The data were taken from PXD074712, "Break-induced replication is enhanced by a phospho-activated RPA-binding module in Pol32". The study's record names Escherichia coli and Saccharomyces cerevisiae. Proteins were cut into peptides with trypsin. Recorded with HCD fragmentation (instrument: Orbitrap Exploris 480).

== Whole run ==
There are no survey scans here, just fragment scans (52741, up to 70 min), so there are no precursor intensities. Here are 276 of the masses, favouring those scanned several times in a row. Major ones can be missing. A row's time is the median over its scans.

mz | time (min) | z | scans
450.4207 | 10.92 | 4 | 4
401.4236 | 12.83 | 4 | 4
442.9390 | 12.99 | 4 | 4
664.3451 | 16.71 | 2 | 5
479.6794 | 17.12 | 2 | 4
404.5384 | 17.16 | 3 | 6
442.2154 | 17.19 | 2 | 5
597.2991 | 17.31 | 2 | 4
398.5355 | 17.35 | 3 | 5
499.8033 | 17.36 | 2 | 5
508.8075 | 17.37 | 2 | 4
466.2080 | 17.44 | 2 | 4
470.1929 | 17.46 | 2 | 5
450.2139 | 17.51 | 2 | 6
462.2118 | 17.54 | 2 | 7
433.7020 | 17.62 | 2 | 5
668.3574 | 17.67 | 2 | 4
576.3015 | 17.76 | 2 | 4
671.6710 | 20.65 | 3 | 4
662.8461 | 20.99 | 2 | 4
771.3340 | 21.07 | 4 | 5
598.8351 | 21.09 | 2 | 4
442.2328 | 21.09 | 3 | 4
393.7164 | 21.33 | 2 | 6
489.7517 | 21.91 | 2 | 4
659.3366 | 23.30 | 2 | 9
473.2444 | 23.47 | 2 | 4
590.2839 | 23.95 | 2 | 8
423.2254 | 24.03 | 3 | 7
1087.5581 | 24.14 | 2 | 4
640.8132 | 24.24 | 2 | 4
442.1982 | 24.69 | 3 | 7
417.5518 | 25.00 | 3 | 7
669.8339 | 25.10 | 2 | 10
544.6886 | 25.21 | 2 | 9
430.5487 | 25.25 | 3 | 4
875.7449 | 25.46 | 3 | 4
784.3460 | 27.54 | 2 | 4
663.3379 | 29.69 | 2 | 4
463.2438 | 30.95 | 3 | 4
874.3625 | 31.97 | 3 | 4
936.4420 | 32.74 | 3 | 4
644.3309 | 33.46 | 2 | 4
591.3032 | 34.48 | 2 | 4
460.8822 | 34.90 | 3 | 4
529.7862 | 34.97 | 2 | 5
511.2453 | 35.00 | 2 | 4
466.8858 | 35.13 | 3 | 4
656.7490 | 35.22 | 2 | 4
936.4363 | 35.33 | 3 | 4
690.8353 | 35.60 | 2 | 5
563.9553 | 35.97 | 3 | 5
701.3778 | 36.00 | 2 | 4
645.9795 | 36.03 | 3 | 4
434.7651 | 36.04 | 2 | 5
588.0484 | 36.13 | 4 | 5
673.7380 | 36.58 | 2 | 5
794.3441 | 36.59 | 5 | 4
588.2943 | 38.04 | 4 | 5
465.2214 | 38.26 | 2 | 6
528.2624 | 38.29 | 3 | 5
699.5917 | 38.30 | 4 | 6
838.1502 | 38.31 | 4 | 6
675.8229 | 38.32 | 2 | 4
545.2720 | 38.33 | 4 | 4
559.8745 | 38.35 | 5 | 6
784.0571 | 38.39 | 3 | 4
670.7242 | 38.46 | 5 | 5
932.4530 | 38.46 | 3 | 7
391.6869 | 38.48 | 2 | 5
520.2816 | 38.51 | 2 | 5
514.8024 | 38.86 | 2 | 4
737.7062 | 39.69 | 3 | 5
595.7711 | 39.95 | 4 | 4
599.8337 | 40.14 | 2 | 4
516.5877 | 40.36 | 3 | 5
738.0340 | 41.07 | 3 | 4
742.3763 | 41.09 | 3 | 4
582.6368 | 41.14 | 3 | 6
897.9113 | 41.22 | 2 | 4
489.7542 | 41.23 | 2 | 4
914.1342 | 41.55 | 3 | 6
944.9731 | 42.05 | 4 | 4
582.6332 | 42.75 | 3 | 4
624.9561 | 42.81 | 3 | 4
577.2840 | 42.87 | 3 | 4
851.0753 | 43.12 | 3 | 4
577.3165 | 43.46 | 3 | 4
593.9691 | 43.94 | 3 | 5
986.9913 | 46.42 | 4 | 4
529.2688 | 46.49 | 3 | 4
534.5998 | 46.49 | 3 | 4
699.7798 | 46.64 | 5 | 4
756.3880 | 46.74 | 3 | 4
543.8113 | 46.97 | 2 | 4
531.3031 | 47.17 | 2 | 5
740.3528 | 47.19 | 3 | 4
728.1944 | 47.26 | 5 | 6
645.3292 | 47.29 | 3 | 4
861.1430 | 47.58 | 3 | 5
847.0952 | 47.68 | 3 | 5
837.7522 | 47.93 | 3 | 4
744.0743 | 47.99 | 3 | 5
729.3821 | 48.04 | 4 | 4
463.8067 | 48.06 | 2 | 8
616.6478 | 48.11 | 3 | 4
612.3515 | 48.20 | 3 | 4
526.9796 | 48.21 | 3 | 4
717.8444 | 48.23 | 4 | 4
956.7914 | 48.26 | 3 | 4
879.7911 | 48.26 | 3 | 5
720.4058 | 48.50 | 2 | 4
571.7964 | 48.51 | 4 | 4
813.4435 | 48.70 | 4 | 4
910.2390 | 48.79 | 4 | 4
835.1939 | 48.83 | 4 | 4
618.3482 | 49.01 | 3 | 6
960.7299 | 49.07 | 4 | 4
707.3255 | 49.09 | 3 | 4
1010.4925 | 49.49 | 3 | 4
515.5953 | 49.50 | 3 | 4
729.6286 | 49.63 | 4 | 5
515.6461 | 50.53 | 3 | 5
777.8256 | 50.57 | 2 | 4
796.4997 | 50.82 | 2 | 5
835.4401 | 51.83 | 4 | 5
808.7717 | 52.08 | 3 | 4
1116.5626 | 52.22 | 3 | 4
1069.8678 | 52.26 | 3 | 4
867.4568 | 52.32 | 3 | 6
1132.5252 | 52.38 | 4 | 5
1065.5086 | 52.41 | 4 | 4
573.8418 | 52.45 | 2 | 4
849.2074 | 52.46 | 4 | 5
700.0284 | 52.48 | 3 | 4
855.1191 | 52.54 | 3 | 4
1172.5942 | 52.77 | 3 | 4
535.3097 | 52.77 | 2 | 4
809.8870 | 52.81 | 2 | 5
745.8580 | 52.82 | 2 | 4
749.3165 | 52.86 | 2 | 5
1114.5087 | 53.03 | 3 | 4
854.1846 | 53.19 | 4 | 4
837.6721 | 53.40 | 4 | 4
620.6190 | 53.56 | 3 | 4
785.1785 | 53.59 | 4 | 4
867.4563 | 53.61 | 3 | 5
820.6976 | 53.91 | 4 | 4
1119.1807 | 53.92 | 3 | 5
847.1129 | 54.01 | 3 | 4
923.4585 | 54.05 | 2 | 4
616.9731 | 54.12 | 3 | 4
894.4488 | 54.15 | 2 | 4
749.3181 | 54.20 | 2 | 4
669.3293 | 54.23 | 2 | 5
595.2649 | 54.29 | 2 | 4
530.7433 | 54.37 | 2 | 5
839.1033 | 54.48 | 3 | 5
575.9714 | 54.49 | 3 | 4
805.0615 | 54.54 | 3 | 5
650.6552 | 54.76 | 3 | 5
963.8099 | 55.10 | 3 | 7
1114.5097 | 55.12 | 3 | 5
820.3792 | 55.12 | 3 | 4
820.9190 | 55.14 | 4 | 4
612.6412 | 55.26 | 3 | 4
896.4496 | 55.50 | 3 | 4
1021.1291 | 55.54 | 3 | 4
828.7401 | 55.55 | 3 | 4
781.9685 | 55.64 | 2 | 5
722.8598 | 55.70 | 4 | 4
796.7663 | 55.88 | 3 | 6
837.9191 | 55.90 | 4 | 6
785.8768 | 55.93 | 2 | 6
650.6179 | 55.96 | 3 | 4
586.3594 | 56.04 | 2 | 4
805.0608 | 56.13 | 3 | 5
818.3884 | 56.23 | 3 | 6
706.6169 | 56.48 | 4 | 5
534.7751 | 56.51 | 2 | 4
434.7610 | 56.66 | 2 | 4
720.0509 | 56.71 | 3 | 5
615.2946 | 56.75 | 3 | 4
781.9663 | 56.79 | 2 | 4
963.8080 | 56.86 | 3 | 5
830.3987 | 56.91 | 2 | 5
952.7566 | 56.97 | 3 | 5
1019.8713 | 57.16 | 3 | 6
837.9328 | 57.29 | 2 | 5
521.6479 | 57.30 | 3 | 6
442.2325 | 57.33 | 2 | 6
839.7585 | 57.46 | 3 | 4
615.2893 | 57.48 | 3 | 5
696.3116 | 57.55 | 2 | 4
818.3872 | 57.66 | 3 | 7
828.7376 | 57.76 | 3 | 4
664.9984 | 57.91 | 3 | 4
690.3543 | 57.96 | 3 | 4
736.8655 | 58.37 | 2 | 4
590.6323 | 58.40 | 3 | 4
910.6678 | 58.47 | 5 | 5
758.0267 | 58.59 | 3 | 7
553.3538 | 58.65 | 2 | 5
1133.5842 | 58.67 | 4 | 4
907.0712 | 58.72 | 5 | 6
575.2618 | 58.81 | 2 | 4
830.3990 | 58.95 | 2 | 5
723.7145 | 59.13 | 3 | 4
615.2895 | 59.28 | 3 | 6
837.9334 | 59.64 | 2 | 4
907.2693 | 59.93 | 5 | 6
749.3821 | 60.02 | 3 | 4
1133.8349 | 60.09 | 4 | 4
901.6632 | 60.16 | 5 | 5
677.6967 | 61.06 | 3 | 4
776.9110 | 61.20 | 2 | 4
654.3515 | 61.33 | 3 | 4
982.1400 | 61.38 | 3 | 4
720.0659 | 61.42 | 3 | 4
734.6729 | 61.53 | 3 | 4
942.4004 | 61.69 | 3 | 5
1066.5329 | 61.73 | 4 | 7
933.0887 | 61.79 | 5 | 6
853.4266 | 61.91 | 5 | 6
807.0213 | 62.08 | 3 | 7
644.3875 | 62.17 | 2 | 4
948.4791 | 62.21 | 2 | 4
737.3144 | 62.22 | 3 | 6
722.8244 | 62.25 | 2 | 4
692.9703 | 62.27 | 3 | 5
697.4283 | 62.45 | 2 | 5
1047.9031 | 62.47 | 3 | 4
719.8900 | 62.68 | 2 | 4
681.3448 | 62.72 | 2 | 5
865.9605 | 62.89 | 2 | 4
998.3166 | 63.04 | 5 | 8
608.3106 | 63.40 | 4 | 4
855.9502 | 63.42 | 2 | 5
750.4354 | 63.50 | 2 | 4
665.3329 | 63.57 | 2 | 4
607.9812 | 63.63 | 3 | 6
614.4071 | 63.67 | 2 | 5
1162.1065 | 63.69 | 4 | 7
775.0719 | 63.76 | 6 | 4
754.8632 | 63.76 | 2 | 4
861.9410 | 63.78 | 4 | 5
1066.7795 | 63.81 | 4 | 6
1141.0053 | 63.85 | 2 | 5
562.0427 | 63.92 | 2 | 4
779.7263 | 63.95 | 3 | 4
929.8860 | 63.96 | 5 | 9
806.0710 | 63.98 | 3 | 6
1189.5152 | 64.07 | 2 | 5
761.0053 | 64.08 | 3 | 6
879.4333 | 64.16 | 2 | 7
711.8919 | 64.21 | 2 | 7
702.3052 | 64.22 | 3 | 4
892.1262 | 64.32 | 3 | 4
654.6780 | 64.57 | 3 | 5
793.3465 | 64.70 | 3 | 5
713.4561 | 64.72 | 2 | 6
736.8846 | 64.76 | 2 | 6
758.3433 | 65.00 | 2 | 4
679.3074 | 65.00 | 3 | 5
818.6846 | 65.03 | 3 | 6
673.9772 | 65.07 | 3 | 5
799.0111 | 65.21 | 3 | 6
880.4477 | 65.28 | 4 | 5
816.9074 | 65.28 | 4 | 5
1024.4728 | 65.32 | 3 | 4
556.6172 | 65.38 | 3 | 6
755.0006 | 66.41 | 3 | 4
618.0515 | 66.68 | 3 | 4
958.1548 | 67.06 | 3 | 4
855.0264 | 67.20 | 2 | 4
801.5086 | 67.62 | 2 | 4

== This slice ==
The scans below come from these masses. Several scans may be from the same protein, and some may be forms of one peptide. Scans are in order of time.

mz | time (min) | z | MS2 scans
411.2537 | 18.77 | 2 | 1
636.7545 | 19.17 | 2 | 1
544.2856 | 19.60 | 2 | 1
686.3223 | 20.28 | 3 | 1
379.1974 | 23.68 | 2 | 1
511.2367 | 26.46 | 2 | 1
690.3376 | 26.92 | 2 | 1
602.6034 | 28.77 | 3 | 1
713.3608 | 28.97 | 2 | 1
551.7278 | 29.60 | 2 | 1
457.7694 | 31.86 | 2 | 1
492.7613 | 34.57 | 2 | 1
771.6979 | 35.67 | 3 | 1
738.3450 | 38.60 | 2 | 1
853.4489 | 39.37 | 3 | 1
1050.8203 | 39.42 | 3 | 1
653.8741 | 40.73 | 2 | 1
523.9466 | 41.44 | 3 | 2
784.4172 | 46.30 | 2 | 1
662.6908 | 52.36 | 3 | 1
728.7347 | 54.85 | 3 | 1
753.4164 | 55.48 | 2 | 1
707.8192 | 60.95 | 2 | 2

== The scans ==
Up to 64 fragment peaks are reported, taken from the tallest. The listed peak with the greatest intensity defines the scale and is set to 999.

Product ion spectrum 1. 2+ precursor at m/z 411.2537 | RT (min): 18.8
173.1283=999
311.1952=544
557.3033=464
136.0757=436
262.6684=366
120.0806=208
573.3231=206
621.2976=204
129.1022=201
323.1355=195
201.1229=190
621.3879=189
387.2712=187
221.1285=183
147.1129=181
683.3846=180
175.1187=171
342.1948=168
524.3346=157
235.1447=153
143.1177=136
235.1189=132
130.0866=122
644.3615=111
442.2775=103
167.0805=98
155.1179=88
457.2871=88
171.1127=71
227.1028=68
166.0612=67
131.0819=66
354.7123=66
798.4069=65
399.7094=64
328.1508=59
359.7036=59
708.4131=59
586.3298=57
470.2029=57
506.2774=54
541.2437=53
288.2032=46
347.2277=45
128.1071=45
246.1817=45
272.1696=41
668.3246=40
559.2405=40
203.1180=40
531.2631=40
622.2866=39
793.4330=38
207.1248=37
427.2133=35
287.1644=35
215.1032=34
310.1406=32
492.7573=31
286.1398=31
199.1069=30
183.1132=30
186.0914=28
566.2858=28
Fragment assignments:
ion	m/z
a2	173.1283
y5^2+	311.1952
y4^2+	262.6684
b2	201.1229
y5	621.3879
y3	387.2712
y1	175.1187
y4	524.3346
y6^2+	354.7123
y6	708.4131
y2	288.2032
b2-18	183.1132
Peptide call: LSPHVLR
Confidence: confident
Runners-up: nothing close
Protein: Tyrosine recombinase XerD (xerD, Q8X574)

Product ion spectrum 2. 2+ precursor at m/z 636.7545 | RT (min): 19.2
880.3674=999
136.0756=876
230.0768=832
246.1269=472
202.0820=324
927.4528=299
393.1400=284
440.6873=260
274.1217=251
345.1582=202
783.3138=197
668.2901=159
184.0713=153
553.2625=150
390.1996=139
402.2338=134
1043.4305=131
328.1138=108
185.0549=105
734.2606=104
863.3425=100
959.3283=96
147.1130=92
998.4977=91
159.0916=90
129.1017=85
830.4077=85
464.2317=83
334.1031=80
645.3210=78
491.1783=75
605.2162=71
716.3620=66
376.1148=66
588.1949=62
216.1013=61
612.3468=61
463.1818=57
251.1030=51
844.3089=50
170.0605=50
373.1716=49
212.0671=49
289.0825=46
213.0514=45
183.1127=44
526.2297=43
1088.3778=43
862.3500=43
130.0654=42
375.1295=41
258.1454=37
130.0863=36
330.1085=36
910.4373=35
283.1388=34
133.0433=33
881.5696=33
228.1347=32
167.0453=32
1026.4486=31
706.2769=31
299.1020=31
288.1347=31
Fragment assignments:
ion	m/z
y7	880.3674
imm. Y	136.0756
b2	230.0768
a2	202.0820
b3	393.1400
y7^2+	440.6873
y6	783.3138
y5	668.2901
y4	553.2625
y3	390.1996
y8	1043.4305
PDD internal	328.1138
PDDYNE internal	734.2606
y7-17	863.3425
y1	147.1130
y1-18	129.1017
DYPD internal	491.1783
b5	605.2162
b3-17	376.1148
b5-17	588.1949
y3-17	373.1716
b2-18	212.0671
b2-17	213.0514
y7-18	862.3500
b3-18	375.1295
y2-18	258.1454
y1-17	130.0863
Peptide call: NDYPDDYNEK
Confidence: confident
Runners-up: nothing close
Protein: Glycerol-3-phosphate transporter (glpT, P08194)

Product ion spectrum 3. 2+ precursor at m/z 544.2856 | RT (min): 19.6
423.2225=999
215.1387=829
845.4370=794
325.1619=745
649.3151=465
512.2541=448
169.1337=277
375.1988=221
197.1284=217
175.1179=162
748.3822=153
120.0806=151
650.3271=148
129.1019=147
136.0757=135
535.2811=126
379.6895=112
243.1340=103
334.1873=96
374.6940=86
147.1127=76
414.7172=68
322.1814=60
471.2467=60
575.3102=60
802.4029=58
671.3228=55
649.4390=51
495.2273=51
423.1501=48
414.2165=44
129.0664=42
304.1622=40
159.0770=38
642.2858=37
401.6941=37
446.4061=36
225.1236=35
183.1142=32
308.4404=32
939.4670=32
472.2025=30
Fragment assignments:
ion	m/z
y7^2+	423.2225
a2	215.1387
y7	845.4370
y5^2+	325.1619
y5	649.3151
y4	512.2541
PV-28 internal	169.1337
y3	375.1988
PV internal	197.1284
y1	175.1179
y6	748.3822
p-18^2+	535.2811
b2	243.1340
PVH internal	334.1873
y6^2+	374.6940
y8-17^2+	471.2467
PVHHAE internal	671.3228
y4-17	495.2273
y7-18^2+	414.2165
y2	304.1622
b2-18	225.1236
Peptide call: EIPVHHAER
Confidence: confident
Runners-up: nothing close
Protein: Undecaprenyl-phosphate 4-deoxy-4-formamido-L-arabinose transferase (arnC, Q8XDZ5)

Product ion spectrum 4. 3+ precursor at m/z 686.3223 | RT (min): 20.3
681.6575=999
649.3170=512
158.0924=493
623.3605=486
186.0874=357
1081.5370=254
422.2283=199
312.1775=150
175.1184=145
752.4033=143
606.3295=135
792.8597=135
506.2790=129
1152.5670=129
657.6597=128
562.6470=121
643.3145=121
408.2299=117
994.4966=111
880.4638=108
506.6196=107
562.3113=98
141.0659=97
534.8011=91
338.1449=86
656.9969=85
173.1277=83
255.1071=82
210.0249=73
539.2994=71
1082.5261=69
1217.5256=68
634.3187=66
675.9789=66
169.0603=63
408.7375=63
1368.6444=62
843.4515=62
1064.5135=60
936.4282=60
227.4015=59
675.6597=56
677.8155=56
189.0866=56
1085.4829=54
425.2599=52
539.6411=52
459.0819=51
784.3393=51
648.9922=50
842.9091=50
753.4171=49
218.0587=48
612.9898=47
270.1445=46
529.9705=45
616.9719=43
Fragment assignments:
ion	m/z
a2	158.0924
y5	623.3605
b2	186.0874
y9	1081.5370
y2	312.1775
y1	175.1184
y6	752.4033
y5-17	606.3295
y14^2+	792.8597
y10	1152.5670
y3-17	408.2299
y8	994.4966
y7	880.4638
b3-18	255.1071
b2-17	169.0603
y12	1368.6444
y9-17	1064.5135
y17^2+	936.4282
ST internal	189.0866
y3	425.2599
Peptide call: NASTVSEDTASNQEPTLHR
Confidence: confident
Runners-up: nothing close
Protein: Phenylalanine-specific permease (pheP, P24207)

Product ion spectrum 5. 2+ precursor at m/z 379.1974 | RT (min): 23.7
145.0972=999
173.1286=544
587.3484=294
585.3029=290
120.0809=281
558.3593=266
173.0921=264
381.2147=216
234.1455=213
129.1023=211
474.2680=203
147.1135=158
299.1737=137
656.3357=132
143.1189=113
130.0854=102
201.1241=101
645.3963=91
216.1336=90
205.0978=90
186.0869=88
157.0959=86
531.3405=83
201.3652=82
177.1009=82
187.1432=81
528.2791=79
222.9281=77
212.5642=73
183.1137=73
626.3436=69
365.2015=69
Fragment assignments:
ion	m/z
a2	145.0972
y5	585.3029
imm. F	120.0809
b2	173.0921
y3	381.2147
y2	234.1455
y1-18	129.1023
y1	147.1135
y6	656.3357
y1-17	130.0854
y2-18	216.1336
GF internal	205.0978
GF-28 internal	177.1009
y4	528.2791
Peptide call: TAGFFSK
Confidence: confident
Runners-up: nothing close
Protein: NADH-quinone oxidoreductase subunit L (nuoL, P33607)

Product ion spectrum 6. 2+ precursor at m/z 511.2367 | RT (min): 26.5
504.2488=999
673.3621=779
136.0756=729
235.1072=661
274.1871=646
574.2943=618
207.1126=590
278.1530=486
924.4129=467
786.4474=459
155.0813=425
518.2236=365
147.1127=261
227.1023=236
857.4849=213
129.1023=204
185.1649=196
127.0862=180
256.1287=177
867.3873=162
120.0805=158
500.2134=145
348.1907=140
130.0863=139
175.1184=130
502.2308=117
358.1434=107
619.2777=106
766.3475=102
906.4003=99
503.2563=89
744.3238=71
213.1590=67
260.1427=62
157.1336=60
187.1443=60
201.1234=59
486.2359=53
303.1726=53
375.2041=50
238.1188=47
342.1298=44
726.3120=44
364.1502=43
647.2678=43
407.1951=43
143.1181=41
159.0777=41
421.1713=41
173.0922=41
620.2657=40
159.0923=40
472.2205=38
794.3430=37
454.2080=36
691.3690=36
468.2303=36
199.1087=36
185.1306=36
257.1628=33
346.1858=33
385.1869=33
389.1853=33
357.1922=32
Fragment assignments:
ion	m/z
y4	504.2488
y2	278.1530
y8	924.4129
b2	155.0813
b5	518.2236
y1	147.1127
PE internal	227.1023
y1-18	129.1023
a2	127.0862
b3	256.1287
y7	867.3873
imm. F	120.0805
b5-18	500.2134
y1-17	130.0863
p-18^2+	502.2308
PEM internal	358.1434
y5	619.2777
y6	766.3475
y8-18	906.4003
b7	744.3238
y2-18	260.1427
y4-18	486.2359
b3-18	238.1188
DPE internal	342.1298
b7-18	726.3120
TFD internal	364.1502
y3	407.1951
GT internal	159.0777
GTFD internal	421.1713
PE-28 internal	199.1087
b4-18	385.1869
y3-18	389.1853
Peptide call: PGTFDPEMK
Confidence: confident
Runners-up: nothing close
Protein: Cell division protein ZipA (zipA, Q8X492)

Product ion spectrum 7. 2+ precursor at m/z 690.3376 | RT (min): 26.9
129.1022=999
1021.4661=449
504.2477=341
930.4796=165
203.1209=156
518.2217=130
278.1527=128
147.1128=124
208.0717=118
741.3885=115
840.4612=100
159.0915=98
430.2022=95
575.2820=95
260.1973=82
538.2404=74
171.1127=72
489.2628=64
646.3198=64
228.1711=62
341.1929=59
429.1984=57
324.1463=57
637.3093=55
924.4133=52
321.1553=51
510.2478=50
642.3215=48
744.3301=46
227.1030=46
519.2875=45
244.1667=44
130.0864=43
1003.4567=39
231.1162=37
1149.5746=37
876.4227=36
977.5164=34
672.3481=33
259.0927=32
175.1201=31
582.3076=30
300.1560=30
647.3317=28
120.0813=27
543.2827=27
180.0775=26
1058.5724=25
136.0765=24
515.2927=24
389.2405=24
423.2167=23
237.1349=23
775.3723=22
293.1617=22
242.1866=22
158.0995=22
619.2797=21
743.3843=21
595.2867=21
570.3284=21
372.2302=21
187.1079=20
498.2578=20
Compared with scan 6, this peptide measures about 358.20 Da heavier. Shared peaks include that scan's y1, y2, y4, y5 and y8. Moved by the same mass: scan 6's b5 to 876.4227 (b8 here).
Fragment assignments:
ion	m/z
y1-18	129.1022
y9	1021.4661
y4	504.2477
a2	203.1209
PGTFD internal	518.2217
y2	278.1527
y1	147.1128
b8-17^2+	430.2022
y10^2+	575.2820
y8	924.4133
y1-17	130.0864
y9-18	1003.4567
b2	231.1162
y10	1149.5746
b8	876.4227
imm. F	120.0813
y5	619.2797
b7-18	743.3843
Peptide call: MVKPGTFDPEMK
Confidence: confident
Runners-up: nothing close
Protein: Cell division protein ZipA (zipA, Q8X492)

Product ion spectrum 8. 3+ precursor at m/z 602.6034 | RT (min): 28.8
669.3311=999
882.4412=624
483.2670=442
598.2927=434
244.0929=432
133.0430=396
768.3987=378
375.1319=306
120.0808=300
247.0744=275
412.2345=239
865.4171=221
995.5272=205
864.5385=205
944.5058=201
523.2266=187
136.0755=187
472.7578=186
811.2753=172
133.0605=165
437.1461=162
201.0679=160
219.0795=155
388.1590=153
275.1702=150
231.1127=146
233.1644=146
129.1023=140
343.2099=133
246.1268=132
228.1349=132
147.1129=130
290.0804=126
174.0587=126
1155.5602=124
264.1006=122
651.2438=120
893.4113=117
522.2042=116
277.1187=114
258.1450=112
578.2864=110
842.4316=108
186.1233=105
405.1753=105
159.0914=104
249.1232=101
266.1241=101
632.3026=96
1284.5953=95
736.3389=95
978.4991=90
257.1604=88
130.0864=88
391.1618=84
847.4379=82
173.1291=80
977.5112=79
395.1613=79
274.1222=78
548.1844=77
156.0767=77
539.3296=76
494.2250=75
Fragment assignments:
ion	m/z
y6	669.3311
y8	882.4412
y4	483.2670
y5	598.2927
DQ internal	244.0929
imm. C(cam)	133.0430
y7	768.3987
b3	375.1319
imm. F	120.0808
b2	247.0744
y3	412.2345
y8-17	865.4171
y9	995.5272
b6	811.2753
FEC[Carbamidomethyl] internal	437.1461
a2	219.0795
y2	275.1702
y1-18	129.1023
C[Carbamidomethyl]I-28 internal	246.1268
IN internal	228.1349
y1	147.1129
EC[Carbamidomethyl] internal	290.0804
y10	1155.5602
b5	651.2438
b4	522.2042
FE internal	277.1187
y2-17	258.1450
y10^2+	578.2864
QFE internal	405.1753
FE-28 internal	249.1232
HQ internal	266.1241
y11	1284.5953
y9-17	978.4991
y2-18	257.1604
y1-17	130.0864
DQF internal	391.1618
y9-18	977.5112
C[Carbamidomethyl]I internal	274.1222
Peptide call: MDQFEC[Carbamidomethyl]INVADAHQK
Confidence: confident
Runners-up: nothing close
Protein: Thiosulfate sulfurtransferase GlpE (glpE, Q8X6Z5)

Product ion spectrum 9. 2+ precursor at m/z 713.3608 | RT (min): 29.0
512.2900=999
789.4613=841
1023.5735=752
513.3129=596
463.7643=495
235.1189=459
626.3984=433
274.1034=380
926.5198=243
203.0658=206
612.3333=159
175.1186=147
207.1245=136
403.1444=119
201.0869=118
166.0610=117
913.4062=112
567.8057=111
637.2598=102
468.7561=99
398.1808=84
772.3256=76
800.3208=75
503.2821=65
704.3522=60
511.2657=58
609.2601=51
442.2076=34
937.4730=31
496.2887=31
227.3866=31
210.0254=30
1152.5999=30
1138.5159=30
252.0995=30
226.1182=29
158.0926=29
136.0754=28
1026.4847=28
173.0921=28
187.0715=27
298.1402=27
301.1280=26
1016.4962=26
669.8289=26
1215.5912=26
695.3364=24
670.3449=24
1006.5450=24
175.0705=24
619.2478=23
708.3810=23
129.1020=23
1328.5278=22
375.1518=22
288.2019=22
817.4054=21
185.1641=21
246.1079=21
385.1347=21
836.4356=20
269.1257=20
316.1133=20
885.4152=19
Fragment assignments:
ion	m/z
y8^2+	512.2900
y6	789.4613
y8	1023.5735
y4	513.3129
y7^2+	463.7643
PH internal	235.1189
y5	626.3984
b3	274.1034
y7	926.5198
b2	203.0658
y10^2+	612.3333
y1	175.1186
PH-28 internal	207.1245
b4	403.1444
AE internal	201.0869
b8	913.4062
y9-18^2+	567.8057
b6	637.2598
PHY internal	398.1808
a7	772.3256
b7	800.3208
p-18^2+	704.3522
PHYL internal	511.2657
a6	609.2601
y4-17	496.2887
b10	1138.5159
PQ internal	226.1182
y1-17	158.0926
imm. Y	136.0754
AE-28 internal	173.0921
DA internal	187.0715
AEP internal	298.1402
HY internal	301.1280
y8-17	1006.5450
a2	175.0705
b6-18	619.2478
a4	375.1518
y2	288.2019
a3	246.1079
b4-18	385.1347
DAE internal	316.1133
a8	885.4152
Peptide call: SDAEPHYLPQLR
Confidence: confident
Runners-up: nothing close
Protein: Cell division topological specificity factor (minE, P0A736)

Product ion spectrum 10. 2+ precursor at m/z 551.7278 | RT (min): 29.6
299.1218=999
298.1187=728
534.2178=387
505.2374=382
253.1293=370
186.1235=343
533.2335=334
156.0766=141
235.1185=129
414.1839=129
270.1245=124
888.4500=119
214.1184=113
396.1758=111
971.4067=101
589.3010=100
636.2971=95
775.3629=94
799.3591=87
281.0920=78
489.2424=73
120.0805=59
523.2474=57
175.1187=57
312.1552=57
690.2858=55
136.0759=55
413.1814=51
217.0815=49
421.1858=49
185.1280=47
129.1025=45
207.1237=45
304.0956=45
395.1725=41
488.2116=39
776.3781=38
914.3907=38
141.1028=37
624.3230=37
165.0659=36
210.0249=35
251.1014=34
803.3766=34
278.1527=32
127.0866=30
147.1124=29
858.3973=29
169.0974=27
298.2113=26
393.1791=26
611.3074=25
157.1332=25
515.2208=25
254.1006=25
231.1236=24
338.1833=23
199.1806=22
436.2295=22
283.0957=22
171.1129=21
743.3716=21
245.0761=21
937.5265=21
Fragment assignments:
ion	m/z
y8	971.4067
y5	636.2971
y6	799.3591
y1	175.1187
imm. Y	136.0759
b3	304.0956
y7	914.3907
Peptide call: MGDYGC[Carbamidomethyl]MLR
Confidence: leaning
Runners-up: nothing close
Protein: Undecaprenyl-phosphate 4-deoxy-4-formamido-L-arabinose transferase (arnC, Q8XDZ5), if the peptide is right

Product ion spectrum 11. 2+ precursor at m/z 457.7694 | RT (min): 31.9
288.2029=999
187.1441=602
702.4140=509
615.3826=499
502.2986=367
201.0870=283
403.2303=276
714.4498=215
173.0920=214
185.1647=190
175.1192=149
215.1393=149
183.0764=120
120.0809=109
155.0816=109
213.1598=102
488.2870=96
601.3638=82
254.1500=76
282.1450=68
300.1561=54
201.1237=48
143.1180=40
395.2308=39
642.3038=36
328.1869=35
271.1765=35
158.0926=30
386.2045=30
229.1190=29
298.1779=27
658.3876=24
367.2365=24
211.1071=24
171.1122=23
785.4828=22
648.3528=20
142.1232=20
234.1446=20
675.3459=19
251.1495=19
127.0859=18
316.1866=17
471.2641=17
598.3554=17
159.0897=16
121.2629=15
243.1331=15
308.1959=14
Fragment assignments:
ion	m/z
y2	288.2029
y5	615.3826
y4	502.2986
b2	201.0870
y3	403.2303
y6	714.4498
a2	173.0920
VL-28 internal	185.1647
y1	175.1192
b2-18	183.0764
VL internal	213.1598
b3-18	282.1450
b3	300.1561
DI-28 internal	201.1237
AV-28 internal	143.1180
b4-18	395.2308
LVD internal	328.1869
y2-17	271.1765
y1-17	158.0926
y3-17	386.2045
DI internal	229.1190
AV internal	171.1122
y7	785.4828
y5-17	598.3554
y5^2+	308.1959
Peptide call: EAVLVDIR
Confidence: confident
Runners-up: nothing close
Protein: Thiosulfate sulfurtransferase GlpE (glpE, Q8X6Z5)

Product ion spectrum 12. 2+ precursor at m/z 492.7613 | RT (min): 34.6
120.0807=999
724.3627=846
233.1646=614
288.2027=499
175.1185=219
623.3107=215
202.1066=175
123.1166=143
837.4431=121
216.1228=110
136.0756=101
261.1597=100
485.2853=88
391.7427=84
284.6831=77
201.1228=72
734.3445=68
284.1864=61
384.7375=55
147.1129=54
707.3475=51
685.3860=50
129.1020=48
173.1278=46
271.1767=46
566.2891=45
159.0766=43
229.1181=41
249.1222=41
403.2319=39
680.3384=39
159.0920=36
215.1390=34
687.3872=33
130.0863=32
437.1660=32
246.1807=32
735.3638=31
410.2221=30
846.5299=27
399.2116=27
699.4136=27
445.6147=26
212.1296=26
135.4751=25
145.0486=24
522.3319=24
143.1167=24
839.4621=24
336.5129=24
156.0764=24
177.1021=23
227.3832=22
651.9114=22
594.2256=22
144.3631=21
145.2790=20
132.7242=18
Fragment assignments:
ion	m/z
imm. F	120.0807
y6	724.3627
a2	233.1646
y2	288.2027
y1	175.1185
y5	623.3107
y7	837.4431
imm. Y	136.0756
b2	261.1597
DL-28 internal	201.1228
y2-17	271.1767
y4	566.2891
TG internal	159.0766
DL internal	229.1181
y3	403.2319
LT internal	215.1390
TGYD internal	437.1660
y7-18^2+	410.2221
Peptide call: FLTGYDLR
Confidence: confident
Runners-up: nothing close
Protein: D-2-hydroxyglutarate dehydrogenase (ydiJ, P77748)

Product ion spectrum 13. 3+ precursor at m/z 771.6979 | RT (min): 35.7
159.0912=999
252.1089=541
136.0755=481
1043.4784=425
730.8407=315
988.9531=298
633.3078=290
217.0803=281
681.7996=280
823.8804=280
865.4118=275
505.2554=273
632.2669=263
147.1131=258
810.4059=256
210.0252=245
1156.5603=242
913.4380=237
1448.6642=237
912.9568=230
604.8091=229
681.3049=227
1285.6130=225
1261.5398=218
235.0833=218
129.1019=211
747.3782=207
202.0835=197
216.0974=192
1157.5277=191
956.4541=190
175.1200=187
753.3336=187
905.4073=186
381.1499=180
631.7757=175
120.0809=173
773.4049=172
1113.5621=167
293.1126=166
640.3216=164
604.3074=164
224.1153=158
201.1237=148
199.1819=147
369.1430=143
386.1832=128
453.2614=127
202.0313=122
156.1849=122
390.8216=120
Fragment assignments:
ion	m/z
imm. W	159.0912
b2	252.1089
imm. Y	136.0755
y8	1043.4784
y5	633.3078
b8	865.4118
y4	505.2554
y9	1156.5603
y11	1448.6642
y10	1285.6130
b2-17	235.0833
NS internal	202.0835
b10	1157.5277
y7	956.4541
y1	175.1200
y6-17	753.3336
b3	381.1499
YE internal	293.1126
a2	224.1153
SL internal	201.1237
Peptide call: NHENSLGIYELSWHQAMQR
Confidence: confident
Runners-up: nothing close
Protein: D-2-hydroxyglutarate dehydrogenase (ydiJ, P77748)

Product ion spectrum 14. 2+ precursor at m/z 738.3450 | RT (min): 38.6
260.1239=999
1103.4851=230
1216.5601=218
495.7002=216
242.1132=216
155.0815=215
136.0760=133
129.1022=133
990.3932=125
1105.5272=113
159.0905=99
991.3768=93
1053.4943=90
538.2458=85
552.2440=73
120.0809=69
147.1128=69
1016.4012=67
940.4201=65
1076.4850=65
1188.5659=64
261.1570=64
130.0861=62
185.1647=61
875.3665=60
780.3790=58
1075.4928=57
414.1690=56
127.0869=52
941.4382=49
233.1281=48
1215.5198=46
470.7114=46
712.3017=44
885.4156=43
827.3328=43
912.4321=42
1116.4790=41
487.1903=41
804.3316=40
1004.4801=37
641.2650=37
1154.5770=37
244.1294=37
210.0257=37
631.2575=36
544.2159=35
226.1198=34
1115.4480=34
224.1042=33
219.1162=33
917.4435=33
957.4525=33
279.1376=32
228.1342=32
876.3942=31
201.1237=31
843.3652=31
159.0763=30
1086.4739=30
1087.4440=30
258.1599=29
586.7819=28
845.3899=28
Fragment assignments:
ion	m/z
y3	260.1239
b10	1103.4851
b11	1216.5601
b9^2+	495.7002
y3-18	242.1132
PG internal	155.0815
imm. Y	136.0760
b9	990.3932
b10^2+	552.2440
a11	1188.5659
b8	875.3665
PG-28 internal	127.0869
a2	233.1281
DYHA internal	487.1903
b7	804.3316
PAGDYH internal	641.2650
PAG internal	226.1198
Peptide call: YPAGDYHADLLPGS
Confidence: fairly confident
Runners-up: nothing close
Protein: Intermembrane phospholipid transport system ATP-binding protein MlaF (mlaF, P63388)

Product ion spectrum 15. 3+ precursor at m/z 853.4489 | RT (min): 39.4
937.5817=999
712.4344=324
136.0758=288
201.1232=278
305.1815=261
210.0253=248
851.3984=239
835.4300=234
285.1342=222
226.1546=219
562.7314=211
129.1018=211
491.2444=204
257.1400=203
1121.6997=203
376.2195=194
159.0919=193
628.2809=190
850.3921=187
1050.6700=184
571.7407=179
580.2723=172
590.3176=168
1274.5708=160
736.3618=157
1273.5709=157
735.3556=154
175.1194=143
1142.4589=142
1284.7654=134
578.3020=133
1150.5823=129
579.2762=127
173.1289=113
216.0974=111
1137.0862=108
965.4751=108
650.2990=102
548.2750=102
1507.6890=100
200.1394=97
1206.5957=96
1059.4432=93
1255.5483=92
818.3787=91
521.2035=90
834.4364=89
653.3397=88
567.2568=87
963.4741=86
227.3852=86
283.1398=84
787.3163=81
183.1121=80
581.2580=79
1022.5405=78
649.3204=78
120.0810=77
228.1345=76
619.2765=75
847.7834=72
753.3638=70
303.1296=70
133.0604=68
Fragment assignments:
ion	m/z
y8	937.5817
y6	712.4344
imm. Y	136.0758
b2	285.1342
PK internal	226.1546
a2	257.1400
y10	1121.6997
b11-18^2+	628.2809
b15-18^2+	850.3921
y9	1050.6700
b10-18^2+	571.7407
b11 iso1	1274.5708
b11	1273.5709
y1	175.1194
b10-18	1142.4589
y11	1284.7654
NT internal	216.0974
y20^2+	1137.0862
b13	1507.6890
b9	1059.4432
b11-18	1255.5483
b17-17^2+	963.4741
b6	787.3163
imm. F	120.0810
Peptide call: HFNC[Carbamidomethyl]VEGNTTLYALPKPEVVLR isolated at M+1
Confidence: fairly confident
Runners-up: nothing close
Protein: UPF0759 protein YecE (yecE, Q8XCI6)

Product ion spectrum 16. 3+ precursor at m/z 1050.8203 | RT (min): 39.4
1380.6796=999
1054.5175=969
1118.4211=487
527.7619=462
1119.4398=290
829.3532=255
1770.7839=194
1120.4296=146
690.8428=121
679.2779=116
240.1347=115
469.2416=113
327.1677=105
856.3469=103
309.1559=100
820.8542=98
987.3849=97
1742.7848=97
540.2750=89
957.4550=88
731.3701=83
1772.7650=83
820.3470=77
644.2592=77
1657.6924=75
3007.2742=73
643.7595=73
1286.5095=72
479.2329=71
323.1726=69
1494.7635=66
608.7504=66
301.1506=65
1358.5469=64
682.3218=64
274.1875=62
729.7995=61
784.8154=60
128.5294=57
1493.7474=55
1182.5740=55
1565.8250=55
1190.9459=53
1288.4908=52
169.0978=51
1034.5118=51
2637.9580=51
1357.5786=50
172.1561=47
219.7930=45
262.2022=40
Fragment assignments:
ion	m/z
y13	1380.6796
y10	1054.5175
b10	1118.4211
y10^2+	527.7619
b16^2+	829.3532
b17	1770.7839
y13^2+	690.8428
b13^2+	679.2779
PAA internal	240.1347
PAATQ internal	469.2416
PTQ internal	327.1677
b8	856.3469
PTQ-18 internal	309.1559
b16-18^2+ iso1	820.8542
b9	987.3849
a17	1742.7848
PAATQA internal	540.2750
y9	957.4550
y7	731.3701
b16-18^2+	820.3470
b6	644.2592
b16	1657.6924
b12^2+	643.7595
b12	1286.5095
y9^2+	479.2329
QPP internal	323.1726
y14 iso1	1494.7635
ATQ internal	301.1506
y13-17^2+	682.3218
y2	274.1875
b14^2+	729.7995
b15-18^2+	784.8154
y14	1493.7474
y11	1182.5740
PA internal	169.0978
Peptide call: AGDRDEPDMMPAATQALPTQPPEGAAEEVR
Confidence: fairly confident
Runners-up: nothing close
Protein: Cell division protein DedD (dedD, P09549)

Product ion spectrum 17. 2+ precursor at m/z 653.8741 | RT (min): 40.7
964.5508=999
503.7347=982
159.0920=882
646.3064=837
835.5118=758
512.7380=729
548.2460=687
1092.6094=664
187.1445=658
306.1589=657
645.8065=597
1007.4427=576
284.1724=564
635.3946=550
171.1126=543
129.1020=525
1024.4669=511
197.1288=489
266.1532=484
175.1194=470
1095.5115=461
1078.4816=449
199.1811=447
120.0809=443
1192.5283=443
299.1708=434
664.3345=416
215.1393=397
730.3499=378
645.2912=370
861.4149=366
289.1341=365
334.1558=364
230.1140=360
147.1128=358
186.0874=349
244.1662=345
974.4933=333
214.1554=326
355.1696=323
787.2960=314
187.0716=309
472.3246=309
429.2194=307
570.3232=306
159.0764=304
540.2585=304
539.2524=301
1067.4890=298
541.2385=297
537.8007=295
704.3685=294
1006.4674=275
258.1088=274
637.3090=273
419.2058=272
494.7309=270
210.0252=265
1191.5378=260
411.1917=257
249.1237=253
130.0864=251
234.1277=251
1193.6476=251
Fragment assignments:
ion	m/z
y8	964.5508
y7	835.5118
y9	1092.6094
a2	187.1445
y5	635.3946
b2-18	197.1288
y1	175.1194
b2	215.1393
y4	472.3246
y9-18^2+	537.8007
y10	1193.6476
Peptide call: ITQESLYLALR
Confidence: confident
Runners-up: nothing close
Protein: Methionine aminopeptidase (map, P0AE20)

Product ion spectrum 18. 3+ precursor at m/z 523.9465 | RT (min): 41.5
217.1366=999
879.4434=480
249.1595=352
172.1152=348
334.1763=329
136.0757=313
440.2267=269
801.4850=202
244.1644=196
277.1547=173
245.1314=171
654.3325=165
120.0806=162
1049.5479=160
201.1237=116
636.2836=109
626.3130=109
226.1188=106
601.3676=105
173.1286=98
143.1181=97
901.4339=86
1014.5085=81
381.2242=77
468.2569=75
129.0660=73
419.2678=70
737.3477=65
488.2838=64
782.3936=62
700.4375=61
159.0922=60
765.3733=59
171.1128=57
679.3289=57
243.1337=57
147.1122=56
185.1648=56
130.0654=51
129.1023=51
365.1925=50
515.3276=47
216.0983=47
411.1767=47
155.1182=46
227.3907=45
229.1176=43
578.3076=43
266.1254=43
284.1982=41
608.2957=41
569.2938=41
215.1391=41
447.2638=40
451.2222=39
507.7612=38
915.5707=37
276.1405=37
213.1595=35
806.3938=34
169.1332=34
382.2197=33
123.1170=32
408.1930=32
Fragment assignments:
ion	m/z
a2	217.1366
y7	879.4434
IY-28 internal	249.1595
YIG internal	334.1763
imm. Y	136.0757
y7^2+	440.2267
y2	244.1644
IY internal	277.1547
b2	245.1314
y5	654.3325
y9	1049.5479
PQWSH internal	636.2836
y4-17^2+	226.1188
IG-28 internal	143.1181
y3	381.2242
y4	468.2569
y6	782.3936
imm. W	159.0922
y6-17	765.3733
IG internal	171.1128
y1	147.1122
y1-18	129.1023
WSH internal	411.1767
IGL internal	284.1982
b3	408.1930
Peptide call: MIYIGLPQWSHPK
Confidence: confident
Runners-up: nothing close
Protein: UPF0759 protein YecE (yecE, Q8XCI6)
Looks chimeric with: MLTVIAEIR/2 at m/z 523.31, with y4 488.2838, y5 601.3676, y6 700.4375, y7 801.4850

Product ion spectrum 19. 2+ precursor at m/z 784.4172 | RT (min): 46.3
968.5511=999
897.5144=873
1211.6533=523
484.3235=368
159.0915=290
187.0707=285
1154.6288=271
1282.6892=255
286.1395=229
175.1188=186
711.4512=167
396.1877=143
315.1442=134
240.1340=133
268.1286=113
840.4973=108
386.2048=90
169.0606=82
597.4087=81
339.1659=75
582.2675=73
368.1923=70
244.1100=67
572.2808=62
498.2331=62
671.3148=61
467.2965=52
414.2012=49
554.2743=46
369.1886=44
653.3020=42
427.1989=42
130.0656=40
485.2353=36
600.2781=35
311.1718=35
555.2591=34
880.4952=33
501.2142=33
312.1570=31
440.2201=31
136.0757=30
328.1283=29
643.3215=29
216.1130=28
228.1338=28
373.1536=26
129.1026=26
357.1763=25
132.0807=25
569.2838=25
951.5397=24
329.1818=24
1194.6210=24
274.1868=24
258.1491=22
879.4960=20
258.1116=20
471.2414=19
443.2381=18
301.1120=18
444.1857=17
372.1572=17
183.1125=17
Fragment assignments:
ion	m/z
y9	968.5511
y8	897.5144
y11	1211.6533
y4	484.3235
imm. W	159.0915
b2	187.0707
y10	1154.6288
y12	1282.6892
b3	286.1395
y1	175.1188
y6	711.4512
b5-18	396.1877
AGW internal	315.1442
b3-18	268.1286
y7	840.4973
a5	386.2048
b2-18	169.0606
y5	597.4087
b4-18	339.1659
b6-18	582.2675
GW internal	244.1100
a6	572.2808
b7	671.3148
y4-17	467.2965
b5	414.2012
b7-18	653.3020
b6	600.2781
y8-17	880.4952
a7	643.3215
GW-28 internal	216.1130
NL internal	228.1338
b4	357.1763
a4	329.1818
y11-17	1194.6210
y2	274.1868
y8-18	879.4960
GEN internal	301.1120
WAGE internal	444.1857
Peptide call: EGVAGWAGENLPLVR
Confidence: confident
Runners-up: nothing close
Protein: Uncharacterized protein YibN (yibN, P0AG29)

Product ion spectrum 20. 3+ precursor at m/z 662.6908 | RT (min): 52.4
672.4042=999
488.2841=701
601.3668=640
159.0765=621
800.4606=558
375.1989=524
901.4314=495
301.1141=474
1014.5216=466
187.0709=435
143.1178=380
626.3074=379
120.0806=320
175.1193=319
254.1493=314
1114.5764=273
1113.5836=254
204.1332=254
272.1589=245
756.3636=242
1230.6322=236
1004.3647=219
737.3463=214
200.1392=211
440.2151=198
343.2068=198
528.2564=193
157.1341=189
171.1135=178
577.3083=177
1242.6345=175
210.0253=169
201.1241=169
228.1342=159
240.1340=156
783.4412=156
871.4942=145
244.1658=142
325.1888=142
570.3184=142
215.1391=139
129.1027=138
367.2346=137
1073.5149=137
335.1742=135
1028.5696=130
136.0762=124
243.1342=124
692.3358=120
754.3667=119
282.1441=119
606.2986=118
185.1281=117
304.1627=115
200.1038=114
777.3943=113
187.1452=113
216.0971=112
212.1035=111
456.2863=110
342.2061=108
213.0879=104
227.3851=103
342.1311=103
Fragment assignments:
ion	m/z
y6	672.4042
y4	488.2841
y5	601.3668
y7	800.4606
y3	375.1989
a2	143.1178
y1	175.1193
b3-18	254.1493
b3	272.1589
y11	1230.6322
b2	171.1135
y7-17	783.4412
a3	244.1658
b4-18	367.2346
b11	1073.5149
y9	1028.5696
y2	304.1627
b5	456.2863
Peptide call: GLTLATAQSDDLQALLAER
Confidence: confident
Runners-up: nothing close
Protein: Tyrosine recombinase XerD (xerD, Q8X574)

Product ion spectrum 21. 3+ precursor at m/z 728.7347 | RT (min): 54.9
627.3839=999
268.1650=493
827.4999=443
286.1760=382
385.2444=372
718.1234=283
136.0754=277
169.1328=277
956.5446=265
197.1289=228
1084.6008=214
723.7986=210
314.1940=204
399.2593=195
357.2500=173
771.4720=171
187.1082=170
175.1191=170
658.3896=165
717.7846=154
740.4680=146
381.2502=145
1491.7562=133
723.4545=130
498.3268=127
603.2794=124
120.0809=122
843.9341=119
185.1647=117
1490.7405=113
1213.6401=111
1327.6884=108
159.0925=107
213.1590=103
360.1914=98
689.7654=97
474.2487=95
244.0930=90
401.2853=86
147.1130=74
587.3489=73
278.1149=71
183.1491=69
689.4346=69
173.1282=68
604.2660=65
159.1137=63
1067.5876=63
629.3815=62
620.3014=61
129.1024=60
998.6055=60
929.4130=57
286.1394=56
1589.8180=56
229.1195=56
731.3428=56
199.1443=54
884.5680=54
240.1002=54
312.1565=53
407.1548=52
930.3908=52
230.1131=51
Fragment assignments:
ion	m/z
y5	627.3839
b3-18	268.1650
y7	827.4999
b3	286.1760
b4	385.2444
imm. Y	136.0754
PV-28 internal	169.1328
y8	956.5446
PV internal	197.1289
y9	1084.6008
y5^2+	314.1940
SVVI internal	399.2593
a4	357.2500
b2	187.1082
y1	175.1191
y6	740.4680
y12 iso1	1491.7562
b5	498.3268
PVYNE internal	603.2794
y14^2+	843.9341
VI-28 internal	185.1647
y12	1490.7405
y10	1213.6401
y11	1327.6884
VI internal	213.1590
PVY internal	360.1914
NE internal	244.0930
y3	401.2853
YN internal	278.1149
a2	159.1137
y13	1589.8180
VV internal	199.1443
YNE internal	407.1548
Peptide call: VSVVIPVYNEQESLPELIR
Confidence: confident
Runners-up: nothing close
Protein: Undecaprenyl-phosphate 4-deoxy-4-formamido-L-arabinose transferase (arnC, Q8XDZ5)
Looks chimeric with: GNTGENLLALLEGR/2 at m/z 728.89, with y5 587.3489, y6 658.3896, y7 771.4720, y9 998.6055

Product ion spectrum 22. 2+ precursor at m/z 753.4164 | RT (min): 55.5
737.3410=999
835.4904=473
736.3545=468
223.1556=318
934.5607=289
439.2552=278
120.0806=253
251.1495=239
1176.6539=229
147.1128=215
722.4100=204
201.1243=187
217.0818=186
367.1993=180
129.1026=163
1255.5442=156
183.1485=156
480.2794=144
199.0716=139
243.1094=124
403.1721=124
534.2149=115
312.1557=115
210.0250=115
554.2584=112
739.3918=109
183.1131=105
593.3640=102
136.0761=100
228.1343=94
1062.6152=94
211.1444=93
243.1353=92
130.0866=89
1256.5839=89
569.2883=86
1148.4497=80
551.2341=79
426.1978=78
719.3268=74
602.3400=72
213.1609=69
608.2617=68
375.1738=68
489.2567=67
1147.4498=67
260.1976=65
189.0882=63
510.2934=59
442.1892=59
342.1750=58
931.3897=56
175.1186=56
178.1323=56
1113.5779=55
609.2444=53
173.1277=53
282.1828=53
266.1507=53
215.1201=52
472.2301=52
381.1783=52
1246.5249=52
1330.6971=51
Fragment assignments:
ion	m/z
y7	835.4904
y8	934.5607
y10	1176.6539
y1	147.1128
y6	722.4100
b2	217.0818
y3	367.1993
y1-18	129.1026
y4	480.2794
b2-18	199.0716
b3-18	312.1557
b5-18	554.2584
y5	593.3640
imm. Y	136.0761
y9	1062.6152
y1-17	130.0866
b4-18	426.1978
a2	189.0882
NQV internal	342.1750
Peptide call: ESINQVIELLGYK
Confidence: confident
Runners-up: nothing close
Protein: Integrase (ECs_4534, Q7DB95)

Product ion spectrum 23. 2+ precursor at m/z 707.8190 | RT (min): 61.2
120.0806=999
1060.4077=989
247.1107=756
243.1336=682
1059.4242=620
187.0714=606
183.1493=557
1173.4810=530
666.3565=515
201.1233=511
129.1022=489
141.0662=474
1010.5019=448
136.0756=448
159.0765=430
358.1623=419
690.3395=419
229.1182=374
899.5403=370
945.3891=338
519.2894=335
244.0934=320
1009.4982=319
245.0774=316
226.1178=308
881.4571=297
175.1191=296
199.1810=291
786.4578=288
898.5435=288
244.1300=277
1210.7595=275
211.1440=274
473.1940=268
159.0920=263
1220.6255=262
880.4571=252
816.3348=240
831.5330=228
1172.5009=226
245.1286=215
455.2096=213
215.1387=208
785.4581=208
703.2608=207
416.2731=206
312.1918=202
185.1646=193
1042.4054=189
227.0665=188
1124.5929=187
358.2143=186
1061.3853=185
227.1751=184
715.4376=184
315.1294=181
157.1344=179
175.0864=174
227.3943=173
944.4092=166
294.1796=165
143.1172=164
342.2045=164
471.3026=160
Fragment assignments: no ion series assigned
Peptide call: unknown

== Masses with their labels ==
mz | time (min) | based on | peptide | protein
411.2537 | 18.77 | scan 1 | LSPHVLR | xerD
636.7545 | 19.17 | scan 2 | NDYPDDYNEK | glpT
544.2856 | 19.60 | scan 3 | EIPVHHAER | arnC
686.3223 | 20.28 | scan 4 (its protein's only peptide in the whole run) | NASTVSEDTASNQEPTLHR | pheP (rests on one peptide)
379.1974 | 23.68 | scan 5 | TAGFFSK | nuoL
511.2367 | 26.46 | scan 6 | PGTFDPEMK | zipA
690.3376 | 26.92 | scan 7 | MVKPGTFDPEMK | zipA
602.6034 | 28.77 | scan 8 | MDQFEC[Carbamidomethyl]INVADAHQK | glpE
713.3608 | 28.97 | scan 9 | SDAEPHYLPQLR | minE
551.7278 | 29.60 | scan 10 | MGDYGC[Carbamidomethyl]MLR (uncertain) | arnC, if the peptide is right
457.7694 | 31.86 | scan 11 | EAVLVDIR | glpE
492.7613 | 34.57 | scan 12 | FLTGYDLR | ydiJ
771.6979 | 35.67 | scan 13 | NHENSLGIYELSWHQAMQR | ydiJ
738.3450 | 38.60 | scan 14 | YPAGDYHADLLPGS | mlaF
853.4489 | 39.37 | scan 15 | HFNC[Carbamidomethyl]VEGNTTLYALPKPEVVLR isolated at M+1 | yecE
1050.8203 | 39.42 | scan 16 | AGDRDEPDMMPAATQALPTQPPEGAAEEVR | dedD
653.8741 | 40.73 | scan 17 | ITQESLYLALR | map
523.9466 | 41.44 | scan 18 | MIYIGLPQWSHPK | yecE
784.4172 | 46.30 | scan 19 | EGVAGWAGENLPLVR | yibN
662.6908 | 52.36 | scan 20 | GLTLATAQSDDLQALLAER | xerD
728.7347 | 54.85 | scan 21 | VSVVIPVYNEQESLPELIR | arnC
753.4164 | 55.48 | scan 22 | ESINQVIELLGYK | Integrase (Q7DB95)
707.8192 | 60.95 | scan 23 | unlabelled | -

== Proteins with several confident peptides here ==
- Scans 1 and 20: 2 peptides of Tyrosine recombinase XerD (xerD, Q8X574). These scans cover residues 44-62 and 241-247 of its 298 residues.
- Scans 3 and 21: 2 peptides of Undecaprenyl-phosphate 4-deoxy-4-formamido-L-arabinose transferase (arnC, Q8XDZ5). These scans cover residues 10-28 and 197-205 of its 322 residues. Scan 10 may belong here too.
- Scans 6 and 7: 2 peptides of Cell division protein ZipA (zipA, Q8X492). These scans cover residues 248-259 of its 328 residues.
- Scans 8 and 11: 2 peptides of Thiosulfate sulfurtransferase GlpE (glpE, Q8X6Z5). These scans cover residues 1-15 and 20-27 of its 108 residues.
- Scans 12 and 13: 2 peptides of D-2-hydroxyglutarate dehydrogenase (ydiJ, P77748). These scans cover residues 238-245 and 963-981 of its 1018 residues.
- Scans 15 and 18: 2 peptides of UPF0759 protein YecE (yecE, Q8XCI6). These scans cover residues 1-13 and 28-49 of its 272 residues.